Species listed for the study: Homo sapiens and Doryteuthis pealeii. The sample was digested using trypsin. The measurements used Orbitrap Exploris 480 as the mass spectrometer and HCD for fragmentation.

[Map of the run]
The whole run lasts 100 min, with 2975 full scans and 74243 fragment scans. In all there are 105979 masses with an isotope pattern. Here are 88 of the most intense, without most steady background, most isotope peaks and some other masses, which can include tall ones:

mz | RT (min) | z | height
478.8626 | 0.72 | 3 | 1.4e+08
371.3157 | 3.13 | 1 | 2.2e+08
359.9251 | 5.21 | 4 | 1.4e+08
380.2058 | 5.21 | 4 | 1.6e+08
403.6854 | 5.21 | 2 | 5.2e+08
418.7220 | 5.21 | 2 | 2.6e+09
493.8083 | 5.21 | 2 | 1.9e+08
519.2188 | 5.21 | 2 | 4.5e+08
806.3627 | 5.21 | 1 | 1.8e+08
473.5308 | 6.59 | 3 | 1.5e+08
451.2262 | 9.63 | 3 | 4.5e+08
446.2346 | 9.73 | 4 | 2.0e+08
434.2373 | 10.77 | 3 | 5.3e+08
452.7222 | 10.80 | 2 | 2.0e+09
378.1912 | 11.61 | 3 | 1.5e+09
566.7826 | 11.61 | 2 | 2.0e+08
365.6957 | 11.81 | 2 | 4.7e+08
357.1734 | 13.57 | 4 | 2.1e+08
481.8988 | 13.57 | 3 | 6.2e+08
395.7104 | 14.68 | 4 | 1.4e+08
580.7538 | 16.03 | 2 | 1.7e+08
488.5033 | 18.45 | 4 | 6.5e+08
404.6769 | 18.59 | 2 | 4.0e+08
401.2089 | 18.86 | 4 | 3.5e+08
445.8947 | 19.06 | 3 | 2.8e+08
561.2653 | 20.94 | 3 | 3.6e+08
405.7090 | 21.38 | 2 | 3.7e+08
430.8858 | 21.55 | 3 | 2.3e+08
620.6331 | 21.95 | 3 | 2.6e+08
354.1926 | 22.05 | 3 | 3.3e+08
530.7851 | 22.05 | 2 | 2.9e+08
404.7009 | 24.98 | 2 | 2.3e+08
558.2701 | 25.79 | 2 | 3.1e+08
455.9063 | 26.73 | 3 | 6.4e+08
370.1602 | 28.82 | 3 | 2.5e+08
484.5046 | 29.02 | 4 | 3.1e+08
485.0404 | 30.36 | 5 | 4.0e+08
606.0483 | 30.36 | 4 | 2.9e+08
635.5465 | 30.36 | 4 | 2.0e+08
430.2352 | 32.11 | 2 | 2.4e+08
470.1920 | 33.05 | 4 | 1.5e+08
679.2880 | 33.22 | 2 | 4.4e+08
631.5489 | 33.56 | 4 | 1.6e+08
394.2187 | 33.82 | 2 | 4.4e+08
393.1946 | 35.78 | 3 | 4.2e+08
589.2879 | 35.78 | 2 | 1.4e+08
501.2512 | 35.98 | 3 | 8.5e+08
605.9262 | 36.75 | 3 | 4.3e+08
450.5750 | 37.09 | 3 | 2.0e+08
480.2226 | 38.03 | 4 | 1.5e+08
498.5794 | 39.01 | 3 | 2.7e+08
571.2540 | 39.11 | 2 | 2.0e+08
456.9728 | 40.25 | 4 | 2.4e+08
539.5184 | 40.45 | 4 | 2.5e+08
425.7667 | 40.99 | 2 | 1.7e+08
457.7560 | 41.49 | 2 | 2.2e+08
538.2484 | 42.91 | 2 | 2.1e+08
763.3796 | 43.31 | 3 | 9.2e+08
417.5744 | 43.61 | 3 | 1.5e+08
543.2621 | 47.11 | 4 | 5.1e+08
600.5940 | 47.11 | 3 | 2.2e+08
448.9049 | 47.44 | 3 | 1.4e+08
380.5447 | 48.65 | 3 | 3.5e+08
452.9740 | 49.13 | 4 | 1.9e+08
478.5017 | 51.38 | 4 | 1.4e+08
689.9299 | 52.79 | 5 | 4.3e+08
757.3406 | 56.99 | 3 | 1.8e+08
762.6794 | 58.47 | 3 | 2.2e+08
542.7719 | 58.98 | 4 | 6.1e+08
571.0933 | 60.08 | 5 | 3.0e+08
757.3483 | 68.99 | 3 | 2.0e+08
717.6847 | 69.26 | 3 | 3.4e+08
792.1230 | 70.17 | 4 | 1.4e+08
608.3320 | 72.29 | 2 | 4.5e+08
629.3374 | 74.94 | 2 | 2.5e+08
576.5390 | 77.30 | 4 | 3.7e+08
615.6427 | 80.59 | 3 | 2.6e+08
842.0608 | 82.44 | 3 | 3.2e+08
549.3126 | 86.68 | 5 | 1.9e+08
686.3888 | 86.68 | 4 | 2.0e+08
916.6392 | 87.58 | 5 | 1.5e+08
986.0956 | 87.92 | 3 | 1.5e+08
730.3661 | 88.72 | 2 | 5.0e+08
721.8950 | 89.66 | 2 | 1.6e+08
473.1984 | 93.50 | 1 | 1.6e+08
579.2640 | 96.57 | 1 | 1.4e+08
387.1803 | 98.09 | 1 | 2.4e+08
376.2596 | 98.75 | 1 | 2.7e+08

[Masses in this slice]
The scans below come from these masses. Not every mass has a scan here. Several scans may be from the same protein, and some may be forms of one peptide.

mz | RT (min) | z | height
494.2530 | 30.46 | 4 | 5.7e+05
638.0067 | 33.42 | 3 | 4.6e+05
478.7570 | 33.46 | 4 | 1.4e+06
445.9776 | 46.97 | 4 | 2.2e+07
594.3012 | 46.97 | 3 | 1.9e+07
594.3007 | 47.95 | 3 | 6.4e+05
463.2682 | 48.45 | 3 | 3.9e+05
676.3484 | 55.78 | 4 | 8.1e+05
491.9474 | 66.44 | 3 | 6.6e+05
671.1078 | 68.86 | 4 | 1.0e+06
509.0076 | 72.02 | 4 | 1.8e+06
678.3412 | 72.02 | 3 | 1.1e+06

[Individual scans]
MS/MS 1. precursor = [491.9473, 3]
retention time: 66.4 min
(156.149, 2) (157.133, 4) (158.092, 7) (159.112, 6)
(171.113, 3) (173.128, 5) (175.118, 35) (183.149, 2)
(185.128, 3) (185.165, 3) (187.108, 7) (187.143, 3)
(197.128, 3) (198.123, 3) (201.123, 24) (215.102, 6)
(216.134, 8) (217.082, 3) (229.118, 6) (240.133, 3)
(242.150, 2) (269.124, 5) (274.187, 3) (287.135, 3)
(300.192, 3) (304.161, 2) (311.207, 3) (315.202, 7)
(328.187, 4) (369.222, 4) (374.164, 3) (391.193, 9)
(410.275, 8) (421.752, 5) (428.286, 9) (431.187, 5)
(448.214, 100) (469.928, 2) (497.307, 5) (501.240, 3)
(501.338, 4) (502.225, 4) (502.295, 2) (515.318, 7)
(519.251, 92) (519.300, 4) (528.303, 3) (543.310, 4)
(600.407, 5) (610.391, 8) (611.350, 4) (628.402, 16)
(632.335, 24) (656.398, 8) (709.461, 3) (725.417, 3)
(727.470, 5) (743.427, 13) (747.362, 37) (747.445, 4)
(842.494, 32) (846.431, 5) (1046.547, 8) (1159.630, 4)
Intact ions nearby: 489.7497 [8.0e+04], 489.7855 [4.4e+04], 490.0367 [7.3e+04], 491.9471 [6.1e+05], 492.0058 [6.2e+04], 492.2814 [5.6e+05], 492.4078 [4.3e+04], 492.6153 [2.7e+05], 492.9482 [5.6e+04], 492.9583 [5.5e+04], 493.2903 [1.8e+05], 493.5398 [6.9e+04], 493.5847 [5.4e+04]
Fragment ions:
mz,ion
157.133,internal LA-CO
158.092,y1-NH3
159.112,a2
173.128,internal IS-CO
175.118,y1
185.128,internal LA
187.108,b2
198.123,internal SK-H2O
201.123,internal IS
215.102,internal VD
216.134,internal SK
217.082,internal SE
229.118,internal DL
242.150,internal LAG
287.135,y2-NH3
300.192,internal SLV
304.161,y2
315.202,b3
328.187,internal LVD
374.164,y3-NH3
391.193,y3
410.275,b4-H2O
421.752,b8++
428.286,b4
431.187,y4-NH3
448.214,y4
497.307,b5-H2O
501.240,y5-H2O
502.225,y5-NH3
515.318,b5
519.251,y5
600.407,a6
610.391,b6-H2O
628.402,b6
632.335,y6
709.461,b7-H2O
727.470,b7
747.362,y7
842.494,b8
846.431,y8
1046.547,y10
1159.630,y11
Assignment: VSKISLVDLAGSER [near certain]
Source protein: Kinesin-like protein unc-104 (B6RJZ4, Doryteuthis pealeii) (or a close relative)

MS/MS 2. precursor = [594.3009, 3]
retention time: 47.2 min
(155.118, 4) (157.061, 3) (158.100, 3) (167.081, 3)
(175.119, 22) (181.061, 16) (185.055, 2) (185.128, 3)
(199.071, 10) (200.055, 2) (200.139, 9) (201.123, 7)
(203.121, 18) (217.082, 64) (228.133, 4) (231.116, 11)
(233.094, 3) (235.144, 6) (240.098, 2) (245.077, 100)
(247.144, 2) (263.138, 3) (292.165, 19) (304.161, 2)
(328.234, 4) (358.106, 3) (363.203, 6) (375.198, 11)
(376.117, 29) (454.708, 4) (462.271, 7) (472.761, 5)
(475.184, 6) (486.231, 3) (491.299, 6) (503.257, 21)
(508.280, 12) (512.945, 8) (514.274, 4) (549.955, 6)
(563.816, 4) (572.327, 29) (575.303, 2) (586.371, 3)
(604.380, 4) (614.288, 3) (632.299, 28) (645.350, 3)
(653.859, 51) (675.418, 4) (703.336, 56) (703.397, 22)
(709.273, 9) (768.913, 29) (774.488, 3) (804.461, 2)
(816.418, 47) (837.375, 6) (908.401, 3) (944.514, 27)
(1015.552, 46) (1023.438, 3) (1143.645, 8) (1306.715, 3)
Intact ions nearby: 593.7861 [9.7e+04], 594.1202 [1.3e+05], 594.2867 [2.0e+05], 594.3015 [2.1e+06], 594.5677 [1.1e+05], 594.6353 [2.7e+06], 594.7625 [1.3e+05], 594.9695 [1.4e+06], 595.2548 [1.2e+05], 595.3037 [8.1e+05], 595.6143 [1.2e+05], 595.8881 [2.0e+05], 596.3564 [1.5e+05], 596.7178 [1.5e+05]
Fragment ions:
mz,ion
175.119,y1
199.071,b2-H3PO4
304.161,y2
328.234,internal KAK
375.198,y3
472.761,y8++
486.231,y4-NH3
503.257,y4
508.280,y9++
563.816,y10-NH3++
572.327,y10++
614.288,y5-H2O
632.299,y5
703.336,y6
816.418,y7
944.514,y8
1015.552,y9
1143.645,y10
Assignment: S[Phospho]ELVQKAKLAEQAER as its M+1 isotope [very likely]

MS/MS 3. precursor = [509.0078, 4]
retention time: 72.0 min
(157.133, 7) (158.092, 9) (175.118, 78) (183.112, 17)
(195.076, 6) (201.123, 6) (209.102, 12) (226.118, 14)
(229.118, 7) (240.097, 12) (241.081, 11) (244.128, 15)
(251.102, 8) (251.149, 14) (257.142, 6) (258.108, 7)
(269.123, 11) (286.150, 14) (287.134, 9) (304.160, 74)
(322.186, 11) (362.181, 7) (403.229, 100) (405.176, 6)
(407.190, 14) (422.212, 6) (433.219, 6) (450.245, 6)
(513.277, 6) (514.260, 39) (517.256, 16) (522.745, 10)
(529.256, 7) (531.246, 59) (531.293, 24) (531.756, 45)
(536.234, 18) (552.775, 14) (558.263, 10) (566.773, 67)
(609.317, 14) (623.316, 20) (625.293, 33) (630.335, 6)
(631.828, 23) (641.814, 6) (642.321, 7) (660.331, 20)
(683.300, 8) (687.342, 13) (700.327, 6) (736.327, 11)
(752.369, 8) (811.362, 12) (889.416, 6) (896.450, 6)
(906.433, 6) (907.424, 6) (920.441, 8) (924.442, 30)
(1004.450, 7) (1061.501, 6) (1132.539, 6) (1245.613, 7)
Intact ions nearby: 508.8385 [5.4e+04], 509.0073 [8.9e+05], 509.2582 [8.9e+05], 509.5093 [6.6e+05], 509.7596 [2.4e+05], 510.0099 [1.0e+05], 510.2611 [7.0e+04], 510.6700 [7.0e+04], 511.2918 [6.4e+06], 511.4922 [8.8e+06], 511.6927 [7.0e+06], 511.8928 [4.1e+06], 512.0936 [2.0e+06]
Fragment ions:
mz,ion
158.092,y1-NH3
175.118,y1
201.123,internal VE-CO
209.102,internal HA
226.118,b2-H2O
229.118,internal VE
240.097,internal QE-H2O
244.128,b2
251.149,internal IH
257.142,y4-H2O++
258.108,internal QE
286.150,y2-H2O
287.134,y2-NH3
304.160,y2
322.186,internal IHA
403.229,y3
405.176,internal EFQ
407.190,b3
450.245,internal QIHA
513.277,y4-H2O
514.260,y4-NH3
522.745,b8-NH3++
536.234,b4
558.263,b9-NH3++
566.773,b9++
623.316,b10++
642.321,y5-H2O
660.331,y5
683.300,b5
687.342,b11++
811.362,b6
896.450,a7
906.433,b7-H2O
907.424,b7-NH3
924.442,b7
1061.501,b8
1132.539,b9
1245.613,b10
Assignment: KDYEFQIHALQEQVER [near certain]
Source protein: Kinesin-like protein unc-104 (B6RJZ4, Doryteuthis pealeii)

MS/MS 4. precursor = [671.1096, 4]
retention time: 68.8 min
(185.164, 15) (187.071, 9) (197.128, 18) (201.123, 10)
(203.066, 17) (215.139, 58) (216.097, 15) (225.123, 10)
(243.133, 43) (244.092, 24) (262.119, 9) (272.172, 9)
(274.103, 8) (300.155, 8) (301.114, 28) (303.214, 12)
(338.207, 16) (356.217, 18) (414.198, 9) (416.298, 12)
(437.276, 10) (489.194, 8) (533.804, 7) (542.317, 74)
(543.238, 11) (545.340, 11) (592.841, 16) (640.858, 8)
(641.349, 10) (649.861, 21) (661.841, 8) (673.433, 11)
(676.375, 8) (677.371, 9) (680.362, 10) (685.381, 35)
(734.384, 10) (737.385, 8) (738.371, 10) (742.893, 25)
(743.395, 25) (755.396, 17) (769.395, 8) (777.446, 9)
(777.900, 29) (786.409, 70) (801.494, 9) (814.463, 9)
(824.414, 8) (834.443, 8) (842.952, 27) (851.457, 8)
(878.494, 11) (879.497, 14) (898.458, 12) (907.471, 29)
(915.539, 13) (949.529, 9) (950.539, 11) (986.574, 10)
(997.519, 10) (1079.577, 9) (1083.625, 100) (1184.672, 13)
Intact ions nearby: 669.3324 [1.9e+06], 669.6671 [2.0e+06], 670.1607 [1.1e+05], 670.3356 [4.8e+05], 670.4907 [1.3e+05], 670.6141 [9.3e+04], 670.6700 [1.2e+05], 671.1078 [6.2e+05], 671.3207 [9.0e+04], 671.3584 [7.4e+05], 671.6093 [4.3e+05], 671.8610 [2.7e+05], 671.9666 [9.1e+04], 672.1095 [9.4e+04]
Fragment ions:
mz,ion
187.071,internal EG
201.123,internal IS
203.066,internal SD
215.139,a2
216.097,internal NT
225.123,b2-H2O
243.133,b2
244.092,internal NE
274.103,internal SDA
300.155,internal EGI
301.114,internal NEG
303.214,y2
338.207,b3-H2O
356.217,b3
414.198,internal NEGI
416.298,y3
437.276,b4-H2O
533.804,y9-NH3++
542.317,y9++
545.340,y4
592.841,y10++
640.858,y11-H2O++
641.349,y11-NH3++
649.861,y11++
673.433,y5
676.375,y12-H2O++
680.362,b6-H2O
685.381,y12++
734.384,y13-NH3++
737.385,b7-H2O
738.371,b7-NH3
742.893,y13++
743.395,y13++ 13C
755.396,b7
777.900,y14-NH3++
786.409,y14++
801.494,y6
834.443,y15-NH3++
842.952,y15++
851.457,y23+++
907.471,y16++
915.539,y7
986.574,y8
997.519,b9
1083.625,y9
1184.672,y10
Assignment: ELLVNEGIEISDANTPANQKEIKR [near certain]
Source protein: Kinesin-like protein unc-104 (B6RJZ4, Doryteuthis pealeii)

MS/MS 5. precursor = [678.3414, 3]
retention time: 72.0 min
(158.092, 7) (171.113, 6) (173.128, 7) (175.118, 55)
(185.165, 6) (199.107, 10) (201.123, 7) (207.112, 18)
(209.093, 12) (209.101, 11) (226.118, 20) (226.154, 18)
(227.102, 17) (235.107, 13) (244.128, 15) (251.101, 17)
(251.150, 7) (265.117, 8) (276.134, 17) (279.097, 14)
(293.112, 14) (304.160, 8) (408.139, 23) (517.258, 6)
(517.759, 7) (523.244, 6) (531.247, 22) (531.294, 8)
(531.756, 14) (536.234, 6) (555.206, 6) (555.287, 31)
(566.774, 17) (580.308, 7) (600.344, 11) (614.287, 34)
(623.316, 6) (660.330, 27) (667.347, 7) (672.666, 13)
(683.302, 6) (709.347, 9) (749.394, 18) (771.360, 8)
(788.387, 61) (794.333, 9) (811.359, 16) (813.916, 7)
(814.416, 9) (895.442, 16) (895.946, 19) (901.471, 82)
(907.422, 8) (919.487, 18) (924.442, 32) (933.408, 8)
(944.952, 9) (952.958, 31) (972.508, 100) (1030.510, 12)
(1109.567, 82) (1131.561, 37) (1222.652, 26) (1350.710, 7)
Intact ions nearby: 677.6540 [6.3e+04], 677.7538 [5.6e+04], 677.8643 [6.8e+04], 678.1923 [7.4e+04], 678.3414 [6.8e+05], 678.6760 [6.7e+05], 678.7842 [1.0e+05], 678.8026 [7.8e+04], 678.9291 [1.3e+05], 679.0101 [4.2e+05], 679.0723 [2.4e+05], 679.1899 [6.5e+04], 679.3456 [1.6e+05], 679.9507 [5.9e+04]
The same neutral mass as scan 3, at another charge and at about the same time. Recurring here: scan 3's b5, b6, b7, b9++, b10++, y1, y2 and y5.
Fragment ions:
mz,ion
158.092,y1-NH3
175.118,y1
209.101,internal HA
226.118,b2-H2O
227.102,b2-NH3
244.128,b2
251.101,internal DY-CO
251.150,internal IH
265.117,internal YE-CO
276.134,internal FQ
279.097,internal DY
293.112,internal YE
304.160,y2
408.139,internal DYE
536.234,b4
555.206,internal DYEF
555.287,y9++
566.774,b9++
623.316,b10++
660.330,y5
667.347,y11-NH3++
672.666,prec-NH3+++
683.302,b5
749.394,y12++
771.360,y6-NH3
788.387,y6
794.333,b6-NH3
811.359,b6
813.916,y13++
814.416,y13++ 13C
895.442,y14++
895.946,y14++ 13C
901.471,y7
907.422,b7-NH3
924.442,b7
952.958,y15++
972.508,y8
1109.567,y9
1222.652,y10
1350.710,y11
Assignment: KDYEFQIHALQEQVER [near certain]
Source protein: Kinesin-like protein unc-104 (B6RJZ4, Doryteuthis pealeii)

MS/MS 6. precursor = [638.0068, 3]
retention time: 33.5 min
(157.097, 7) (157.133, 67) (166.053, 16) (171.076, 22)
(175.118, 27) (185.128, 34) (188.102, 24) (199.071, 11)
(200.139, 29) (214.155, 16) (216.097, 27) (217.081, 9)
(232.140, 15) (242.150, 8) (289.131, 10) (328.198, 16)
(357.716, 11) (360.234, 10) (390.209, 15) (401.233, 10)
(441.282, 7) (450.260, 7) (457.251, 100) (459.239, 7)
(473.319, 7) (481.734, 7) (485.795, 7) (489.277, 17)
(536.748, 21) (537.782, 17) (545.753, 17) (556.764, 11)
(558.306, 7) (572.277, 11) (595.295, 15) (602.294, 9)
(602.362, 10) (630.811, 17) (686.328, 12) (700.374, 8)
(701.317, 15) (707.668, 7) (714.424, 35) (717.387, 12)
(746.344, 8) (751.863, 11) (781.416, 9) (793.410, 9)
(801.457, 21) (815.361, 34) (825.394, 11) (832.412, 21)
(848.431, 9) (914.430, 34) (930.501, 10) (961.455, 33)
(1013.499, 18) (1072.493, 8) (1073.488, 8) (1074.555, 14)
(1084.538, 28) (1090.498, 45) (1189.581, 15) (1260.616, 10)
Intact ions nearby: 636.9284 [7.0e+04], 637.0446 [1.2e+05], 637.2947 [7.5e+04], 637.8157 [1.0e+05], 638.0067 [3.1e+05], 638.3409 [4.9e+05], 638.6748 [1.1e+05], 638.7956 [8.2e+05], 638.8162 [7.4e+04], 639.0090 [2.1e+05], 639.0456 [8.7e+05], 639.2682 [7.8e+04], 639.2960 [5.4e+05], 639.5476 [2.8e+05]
Fragment ions:
mz,ion
175.118,y1
200.139,b2
328.198,b3
441.282,b4
450.260,b8++
457.251,y4
459.239,internal VC[Carbamidomethyl]KA
572.277,y5
700.374,b6
701.317,y6
815.361,y7
848.431,y15-NH3++
914.430,y8
1013.499,y9
1084.538,y10
Assignment: AKQIVC[Carbamidomethyl]KAVVNEDPNAR [near certain]
Source protein: Kinesin-like protein unc-104 (B6RJZ4, Doryteuthis pealeii)

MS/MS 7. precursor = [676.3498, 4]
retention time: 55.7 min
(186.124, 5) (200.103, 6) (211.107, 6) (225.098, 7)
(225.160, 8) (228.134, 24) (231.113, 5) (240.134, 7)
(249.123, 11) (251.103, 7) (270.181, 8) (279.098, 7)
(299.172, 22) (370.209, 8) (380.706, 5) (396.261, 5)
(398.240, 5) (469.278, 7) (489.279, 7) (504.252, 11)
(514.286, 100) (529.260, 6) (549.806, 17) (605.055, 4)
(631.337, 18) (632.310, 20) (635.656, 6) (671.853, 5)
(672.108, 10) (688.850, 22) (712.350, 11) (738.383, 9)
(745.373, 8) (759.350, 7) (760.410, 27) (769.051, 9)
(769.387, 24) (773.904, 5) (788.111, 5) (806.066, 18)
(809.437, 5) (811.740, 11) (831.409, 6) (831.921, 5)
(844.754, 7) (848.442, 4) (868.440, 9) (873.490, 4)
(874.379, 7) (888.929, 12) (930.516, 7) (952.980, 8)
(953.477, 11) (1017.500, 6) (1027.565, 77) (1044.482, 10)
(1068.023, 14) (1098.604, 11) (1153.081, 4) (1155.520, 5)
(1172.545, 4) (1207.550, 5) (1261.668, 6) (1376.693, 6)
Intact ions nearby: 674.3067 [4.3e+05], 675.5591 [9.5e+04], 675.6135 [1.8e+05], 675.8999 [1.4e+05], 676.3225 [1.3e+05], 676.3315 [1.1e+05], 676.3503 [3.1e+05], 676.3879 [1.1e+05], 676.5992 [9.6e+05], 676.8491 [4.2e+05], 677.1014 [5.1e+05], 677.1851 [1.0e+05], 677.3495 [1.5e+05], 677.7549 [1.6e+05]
Fragment ions:
mz,ion
200.103,internal QA
228.134,internal VQ
251.103,internal DY-CO
270.181,b3
279.098,internal DY
299.172,internal AVQ
370.209,internal AVQA
380.706,y7++
396.261,internal PGIK
398.240,b4
469.278,b5
504.252,y5
514.286,y10++
549.806,y11++
631.337,y12++
632.310,y6
635.656,y18+++
671.853,prec-H2O++++
672.108,prec-H2O++++ 13C
688.850,y13++
712.350,y20+++
738.383,y14++
745.373,y21+++
760.410,y7
769.051,y22+++
773.904,y15++
811.740,y23+++
831.409,y16++
844.754,y24+++
868.440,y25+++
873.490,y8
888.929,y17++
930.516,y9
952.980,y18++
953.477,y18++ 13C
1017.500,y19++
1027.565,y10
1068.023,y20++
1098.604,y11
1153.081,y22++
1261.668,y12
1376.693,y13
Assignment: VAVQAVTEKDDAVDYAPGIKQSGNAR [near certain]
Source protein: Kinesin-like protein unc-104 (B6RJZ4, Doryteuthis pealeii)

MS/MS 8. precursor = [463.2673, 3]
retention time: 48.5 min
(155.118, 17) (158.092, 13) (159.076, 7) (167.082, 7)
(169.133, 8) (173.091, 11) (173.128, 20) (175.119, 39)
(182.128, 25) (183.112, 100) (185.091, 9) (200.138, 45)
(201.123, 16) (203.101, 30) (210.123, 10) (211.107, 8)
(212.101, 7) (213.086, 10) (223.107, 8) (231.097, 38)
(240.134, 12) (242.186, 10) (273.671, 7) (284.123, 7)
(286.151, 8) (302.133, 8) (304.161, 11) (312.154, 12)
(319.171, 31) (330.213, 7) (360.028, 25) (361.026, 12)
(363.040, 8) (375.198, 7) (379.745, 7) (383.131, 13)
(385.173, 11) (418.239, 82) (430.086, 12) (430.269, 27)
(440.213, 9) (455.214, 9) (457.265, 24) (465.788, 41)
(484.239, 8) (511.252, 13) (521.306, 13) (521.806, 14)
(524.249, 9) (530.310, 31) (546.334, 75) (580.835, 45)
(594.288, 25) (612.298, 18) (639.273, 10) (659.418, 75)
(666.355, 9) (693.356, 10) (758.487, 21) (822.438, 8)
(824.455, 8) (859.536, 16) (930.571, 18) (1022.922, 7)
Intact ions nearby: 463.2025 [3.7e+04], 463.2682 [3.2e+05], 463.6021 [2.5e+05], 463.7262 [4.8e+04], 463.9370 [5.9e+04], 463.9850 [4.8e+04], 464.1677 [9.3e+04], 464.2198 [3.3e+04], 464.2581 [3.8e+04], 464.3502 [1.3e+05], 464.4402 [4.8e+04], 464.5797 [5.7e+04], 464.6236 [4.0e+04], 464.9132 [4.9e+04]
Fragment ions:
mz,ion
158.092,y1-NH3
173.091,internal AT
173.128,internal VT-CO
175.119,y1
183.112,internal VT-H2O
200.138,a2
201.123,internal VT
203.101,internal TE-CO
210.123,b2-H2O
211.107,b2-NH3
213.086,internal TE-H2O
231.097,internal TE
242.186,internal LK
273.671,y5++
284.123,internal TEA-H2O
302.133,internal TEA
312.154,b3-NH3
319.171,y3
330.213,y6++
379.745,y7++
418.239,y4
430.269,y8++
440.213,b4-H2O
457.265,prec-H2O+++
465.788,y9++
511.252,b5-H2O
521.306,y10-H2O++
521.806,y10-H2O++ 13C
530.310,y10++
546.334,y5
580.835,y11++
612.298,b6-H2O
659.418,y6
758.487,y7
824.455,b8-H2O
859.536,y8
930.571,y9
Assignment: QVTEATVLKVGSR [near certain]
Source protein: Kinesin-like protein unc-104 (B6RJZ4, Doryteuthis pealeii)

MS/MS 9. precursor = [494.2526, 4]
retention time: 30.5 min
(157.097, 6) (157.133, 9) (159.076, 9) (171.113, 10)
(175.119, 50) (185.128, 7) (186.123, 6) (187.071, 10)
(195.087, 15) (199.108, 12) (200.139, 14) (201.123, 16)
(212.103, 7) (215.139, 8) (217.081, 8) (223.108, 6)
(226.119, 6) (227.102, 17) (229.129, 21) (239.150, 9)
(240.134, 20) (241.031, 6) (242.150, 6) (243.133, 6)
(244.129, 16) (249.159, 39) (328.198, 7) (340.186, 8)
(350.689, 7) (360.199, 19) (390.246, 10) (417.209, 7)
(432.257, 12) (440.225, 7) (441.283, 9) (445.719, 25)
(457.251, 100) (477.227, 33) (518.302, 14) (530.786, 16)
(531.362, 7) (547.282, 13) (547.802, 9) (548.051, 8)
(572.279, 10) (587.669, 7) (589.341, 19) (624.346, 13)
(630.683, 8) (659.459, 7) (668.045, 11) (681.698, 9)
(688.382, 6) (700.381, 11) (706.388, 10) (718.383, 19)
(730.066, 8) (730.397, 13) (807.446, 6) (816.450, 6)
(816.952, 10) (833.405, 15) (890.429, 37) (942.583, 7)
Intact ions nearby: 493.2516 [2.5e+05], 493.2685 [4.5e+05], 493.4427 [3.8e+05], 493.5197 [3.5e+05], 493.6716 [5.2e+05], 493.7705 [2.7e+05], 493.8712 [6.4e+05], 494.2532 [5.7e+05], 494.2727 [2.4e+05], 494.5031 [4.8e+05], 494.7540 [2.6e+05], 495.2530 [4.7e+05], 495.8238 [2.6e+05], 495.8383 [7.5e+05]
Against scan 6, this peptide measures about 61.98 Da heavier. Shared peaks include that scan's b2, b3, b4, y1, y4 and y5.
Fragment ions:
mz,ion
175.119,y1
200.139,b2
229.129,y4++
328.198,b3
360.199,y3
440.225,y4-NH3
441.283,b4
457.251,y4
530.786,b9++
572.279,y5
Assignment: AKQIVC[Cysteinyl]KAVVNEDPNAR [very likely]
Source protein: Kinesin-like protein unc-104 (B6RJZ4, Doryteuthis pealeii)

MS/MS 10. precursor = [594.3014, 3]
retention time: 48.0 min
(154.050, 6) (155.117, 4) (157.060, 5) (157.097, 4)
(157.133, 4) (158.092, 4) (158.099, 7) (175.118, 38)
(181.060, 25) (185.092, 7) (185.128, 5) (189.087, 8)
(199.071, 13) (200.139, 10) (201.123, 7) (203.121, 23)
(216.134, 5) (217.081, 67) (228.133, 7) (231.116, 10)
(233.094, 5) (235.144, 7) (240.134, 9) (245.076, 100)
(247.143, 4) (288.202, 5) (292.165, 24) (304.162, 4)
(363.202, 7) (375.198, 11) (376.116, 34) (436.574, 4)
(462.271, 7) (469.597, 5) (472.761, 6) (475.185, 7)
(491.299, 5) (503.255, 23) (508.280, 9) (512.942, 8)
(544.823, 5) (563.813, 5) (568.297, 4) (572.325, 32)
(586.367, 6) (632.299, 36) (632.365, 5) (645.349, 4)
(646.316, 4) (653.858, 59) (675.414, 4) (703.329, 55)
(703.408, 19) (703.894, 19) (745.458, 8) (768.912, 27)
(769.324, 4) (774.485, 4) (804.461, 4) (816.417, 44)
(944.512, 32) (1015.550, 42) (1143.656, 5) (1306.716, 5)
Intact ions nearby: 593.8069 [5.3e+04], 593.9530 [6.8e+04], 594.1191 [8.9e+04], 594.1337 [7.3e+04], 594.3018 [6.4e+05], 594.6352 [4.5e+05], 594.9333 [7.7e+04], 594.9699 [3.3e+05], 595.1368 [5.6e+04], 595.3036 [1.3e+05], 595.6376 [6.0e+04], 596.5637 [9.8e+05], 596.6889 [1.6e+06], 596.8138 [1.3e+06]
Fragment ions:
mz,ion
158.092,y1-NH3
175.118,y1
199.071,b2-H3PO4
304.162,y2
375.198,y3
472.761,y8++
503.255,y4
508.280,y9++
563.813,y10-NH3++
572.325,y10++
632.299,y5
703.329,y6
816.417,y7
944.512,y8
1015.550,y9
1143.656,y10
Assignment: S[Phospho]ELVQKAKLAEQAER as its M+1 isotope [very likely]

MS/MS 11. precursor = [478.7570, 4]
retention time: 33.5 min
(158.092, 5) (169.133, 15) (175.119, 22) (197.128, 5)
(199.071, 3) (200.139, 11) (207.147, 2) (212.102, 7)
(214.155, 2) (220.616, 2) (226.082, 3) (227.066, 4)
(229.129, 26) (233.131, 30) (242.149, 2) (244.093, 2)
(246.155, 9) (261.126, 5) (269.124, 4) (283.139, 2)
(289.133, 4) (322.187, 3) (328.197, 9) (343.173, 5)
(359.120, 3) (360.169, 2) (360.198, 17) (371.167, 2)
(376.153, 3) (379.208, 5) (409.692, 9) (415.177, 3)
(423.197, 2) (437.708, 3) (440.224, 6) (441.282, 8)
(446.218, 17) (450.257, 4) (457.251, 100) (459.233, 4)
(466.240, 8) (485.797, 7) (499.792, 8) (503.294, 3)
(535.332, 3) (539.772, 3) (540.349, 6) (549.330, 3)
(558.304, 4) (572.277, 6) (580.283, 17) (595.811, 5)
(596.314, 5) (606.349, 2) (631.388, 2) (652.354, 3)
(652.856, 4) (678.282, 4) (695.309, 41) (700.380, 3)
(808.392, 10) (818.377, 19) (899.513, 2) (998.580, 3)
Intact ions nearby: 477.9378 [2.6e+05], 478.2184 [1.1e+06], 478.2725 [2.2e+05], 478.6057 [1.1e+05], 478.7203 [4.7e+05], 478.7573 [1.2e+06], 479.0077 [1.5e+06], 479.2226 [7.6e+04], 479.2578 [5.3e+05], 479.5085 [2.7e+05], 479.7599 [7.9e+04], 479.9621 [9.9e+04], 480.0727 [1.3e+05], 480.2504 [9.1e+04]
The same neutral mass as scan 6, at another charge and at about the same time. The peaks in common include that scan's b2, b3, b4, b6, b8++, y1, y4 and y5.
Fragment ions:
mz,ion
158.092,y1-NH3
175.119,y1
200.139,b2
212.102,internal PN
214.155,internal QI-CO
220.616,y4-NH3++
226.082,internal NE-H2O
229.129,y4++
242.149,internal QI
244.093,internal NE
246.155,y2
283.139,internal PNA
289.133,internal C[Carbamidomethyl]K
328.197,b3
343.173,y3-NH3
359.120,internal NED
360.169,internal C[Carbamidomethyl]KA
360.198,y3
440.224,y4-NH3
441.282,b4
450.257,b8++
457.251,y4
499.792,b9++
540.349,b5
549.330,b10++
572.277,y5
606.349,b11++
700.380,b6
899.513,b8
998.580,b9
Assignment: AKQIVC[Carbamidomethyl]KAVVNEDPNAR [near certain]
Source protein: Kinesin-like protein unc-104 (B6RJZ4, Doryteuthis pealeii)

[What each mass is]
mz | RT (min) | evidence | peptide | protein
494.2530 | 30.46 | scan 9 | AKQIVC[Cysteinyl]KAVVNEDPNAR | Kinesin-like protein unc-104 (B6RJZ4)
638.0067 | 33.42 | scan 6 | AKQIVC[Carbamidomethyl]KAVVNEDPNAR | Kinesin-like protein unc-104 (B6RJZ4)
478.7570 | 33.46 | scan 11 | AKQIVC[Carbamidomethyl]KAVVNEDPNAR | Kinesin-like protein unc-104 (B6RJZ4)
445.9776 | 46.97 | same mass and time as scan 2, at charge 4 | S[Phospho]ELVQKAKLAEQAER as its M+1 isotope | -
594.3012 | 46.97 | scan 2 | S[Phospho]ELVQKAKLAEQAER as its M+1 isotope | -
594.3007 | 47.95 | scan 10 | S[Phospho]ELVQKAKLAEQAER as its M+1 isotope | -
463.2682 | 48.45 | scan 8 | QVTEATVLKVGSR | Kinesin-like protein unc-104 (B6RJZ4)
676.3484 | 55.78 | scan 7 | VAVQAVTEKDDAVDYAPGIKQSGNAR | Kinesin-like protein unc-104 (B6RJZ4)
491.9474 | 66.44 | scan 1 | VSKISLVDLAGSER | Kinesin-like protein unc-104 (B6RJZ4) (or a close relative)
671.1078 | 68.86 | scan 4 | ELLVNEGIEISDANTPANQKEIKR | Kinesin-like protein unc-104 (B6RJZ4)
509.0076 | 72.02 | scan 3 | KDYEFQIHALQEQVER | Kinesin-like protein unc-104 (B6RJZ4)
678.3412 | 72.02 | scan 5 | KDYEFQIHALQEQVER | Kinesin-like protein unc-104 (B6RJZ4)

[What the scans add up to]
- Scans 1, 3, 4, 5, 6, 7, 8, 9 and 11: 6 peptides of Kinesin-like protein unc-104 (B6RJZ4, Doryteuthis pealeii). These scans cover residues 241-254, 354-370, 384-407, 553-565, 655-670 and 878-903 of its 1753 residues. 1 of the peptides could also come from a close relative.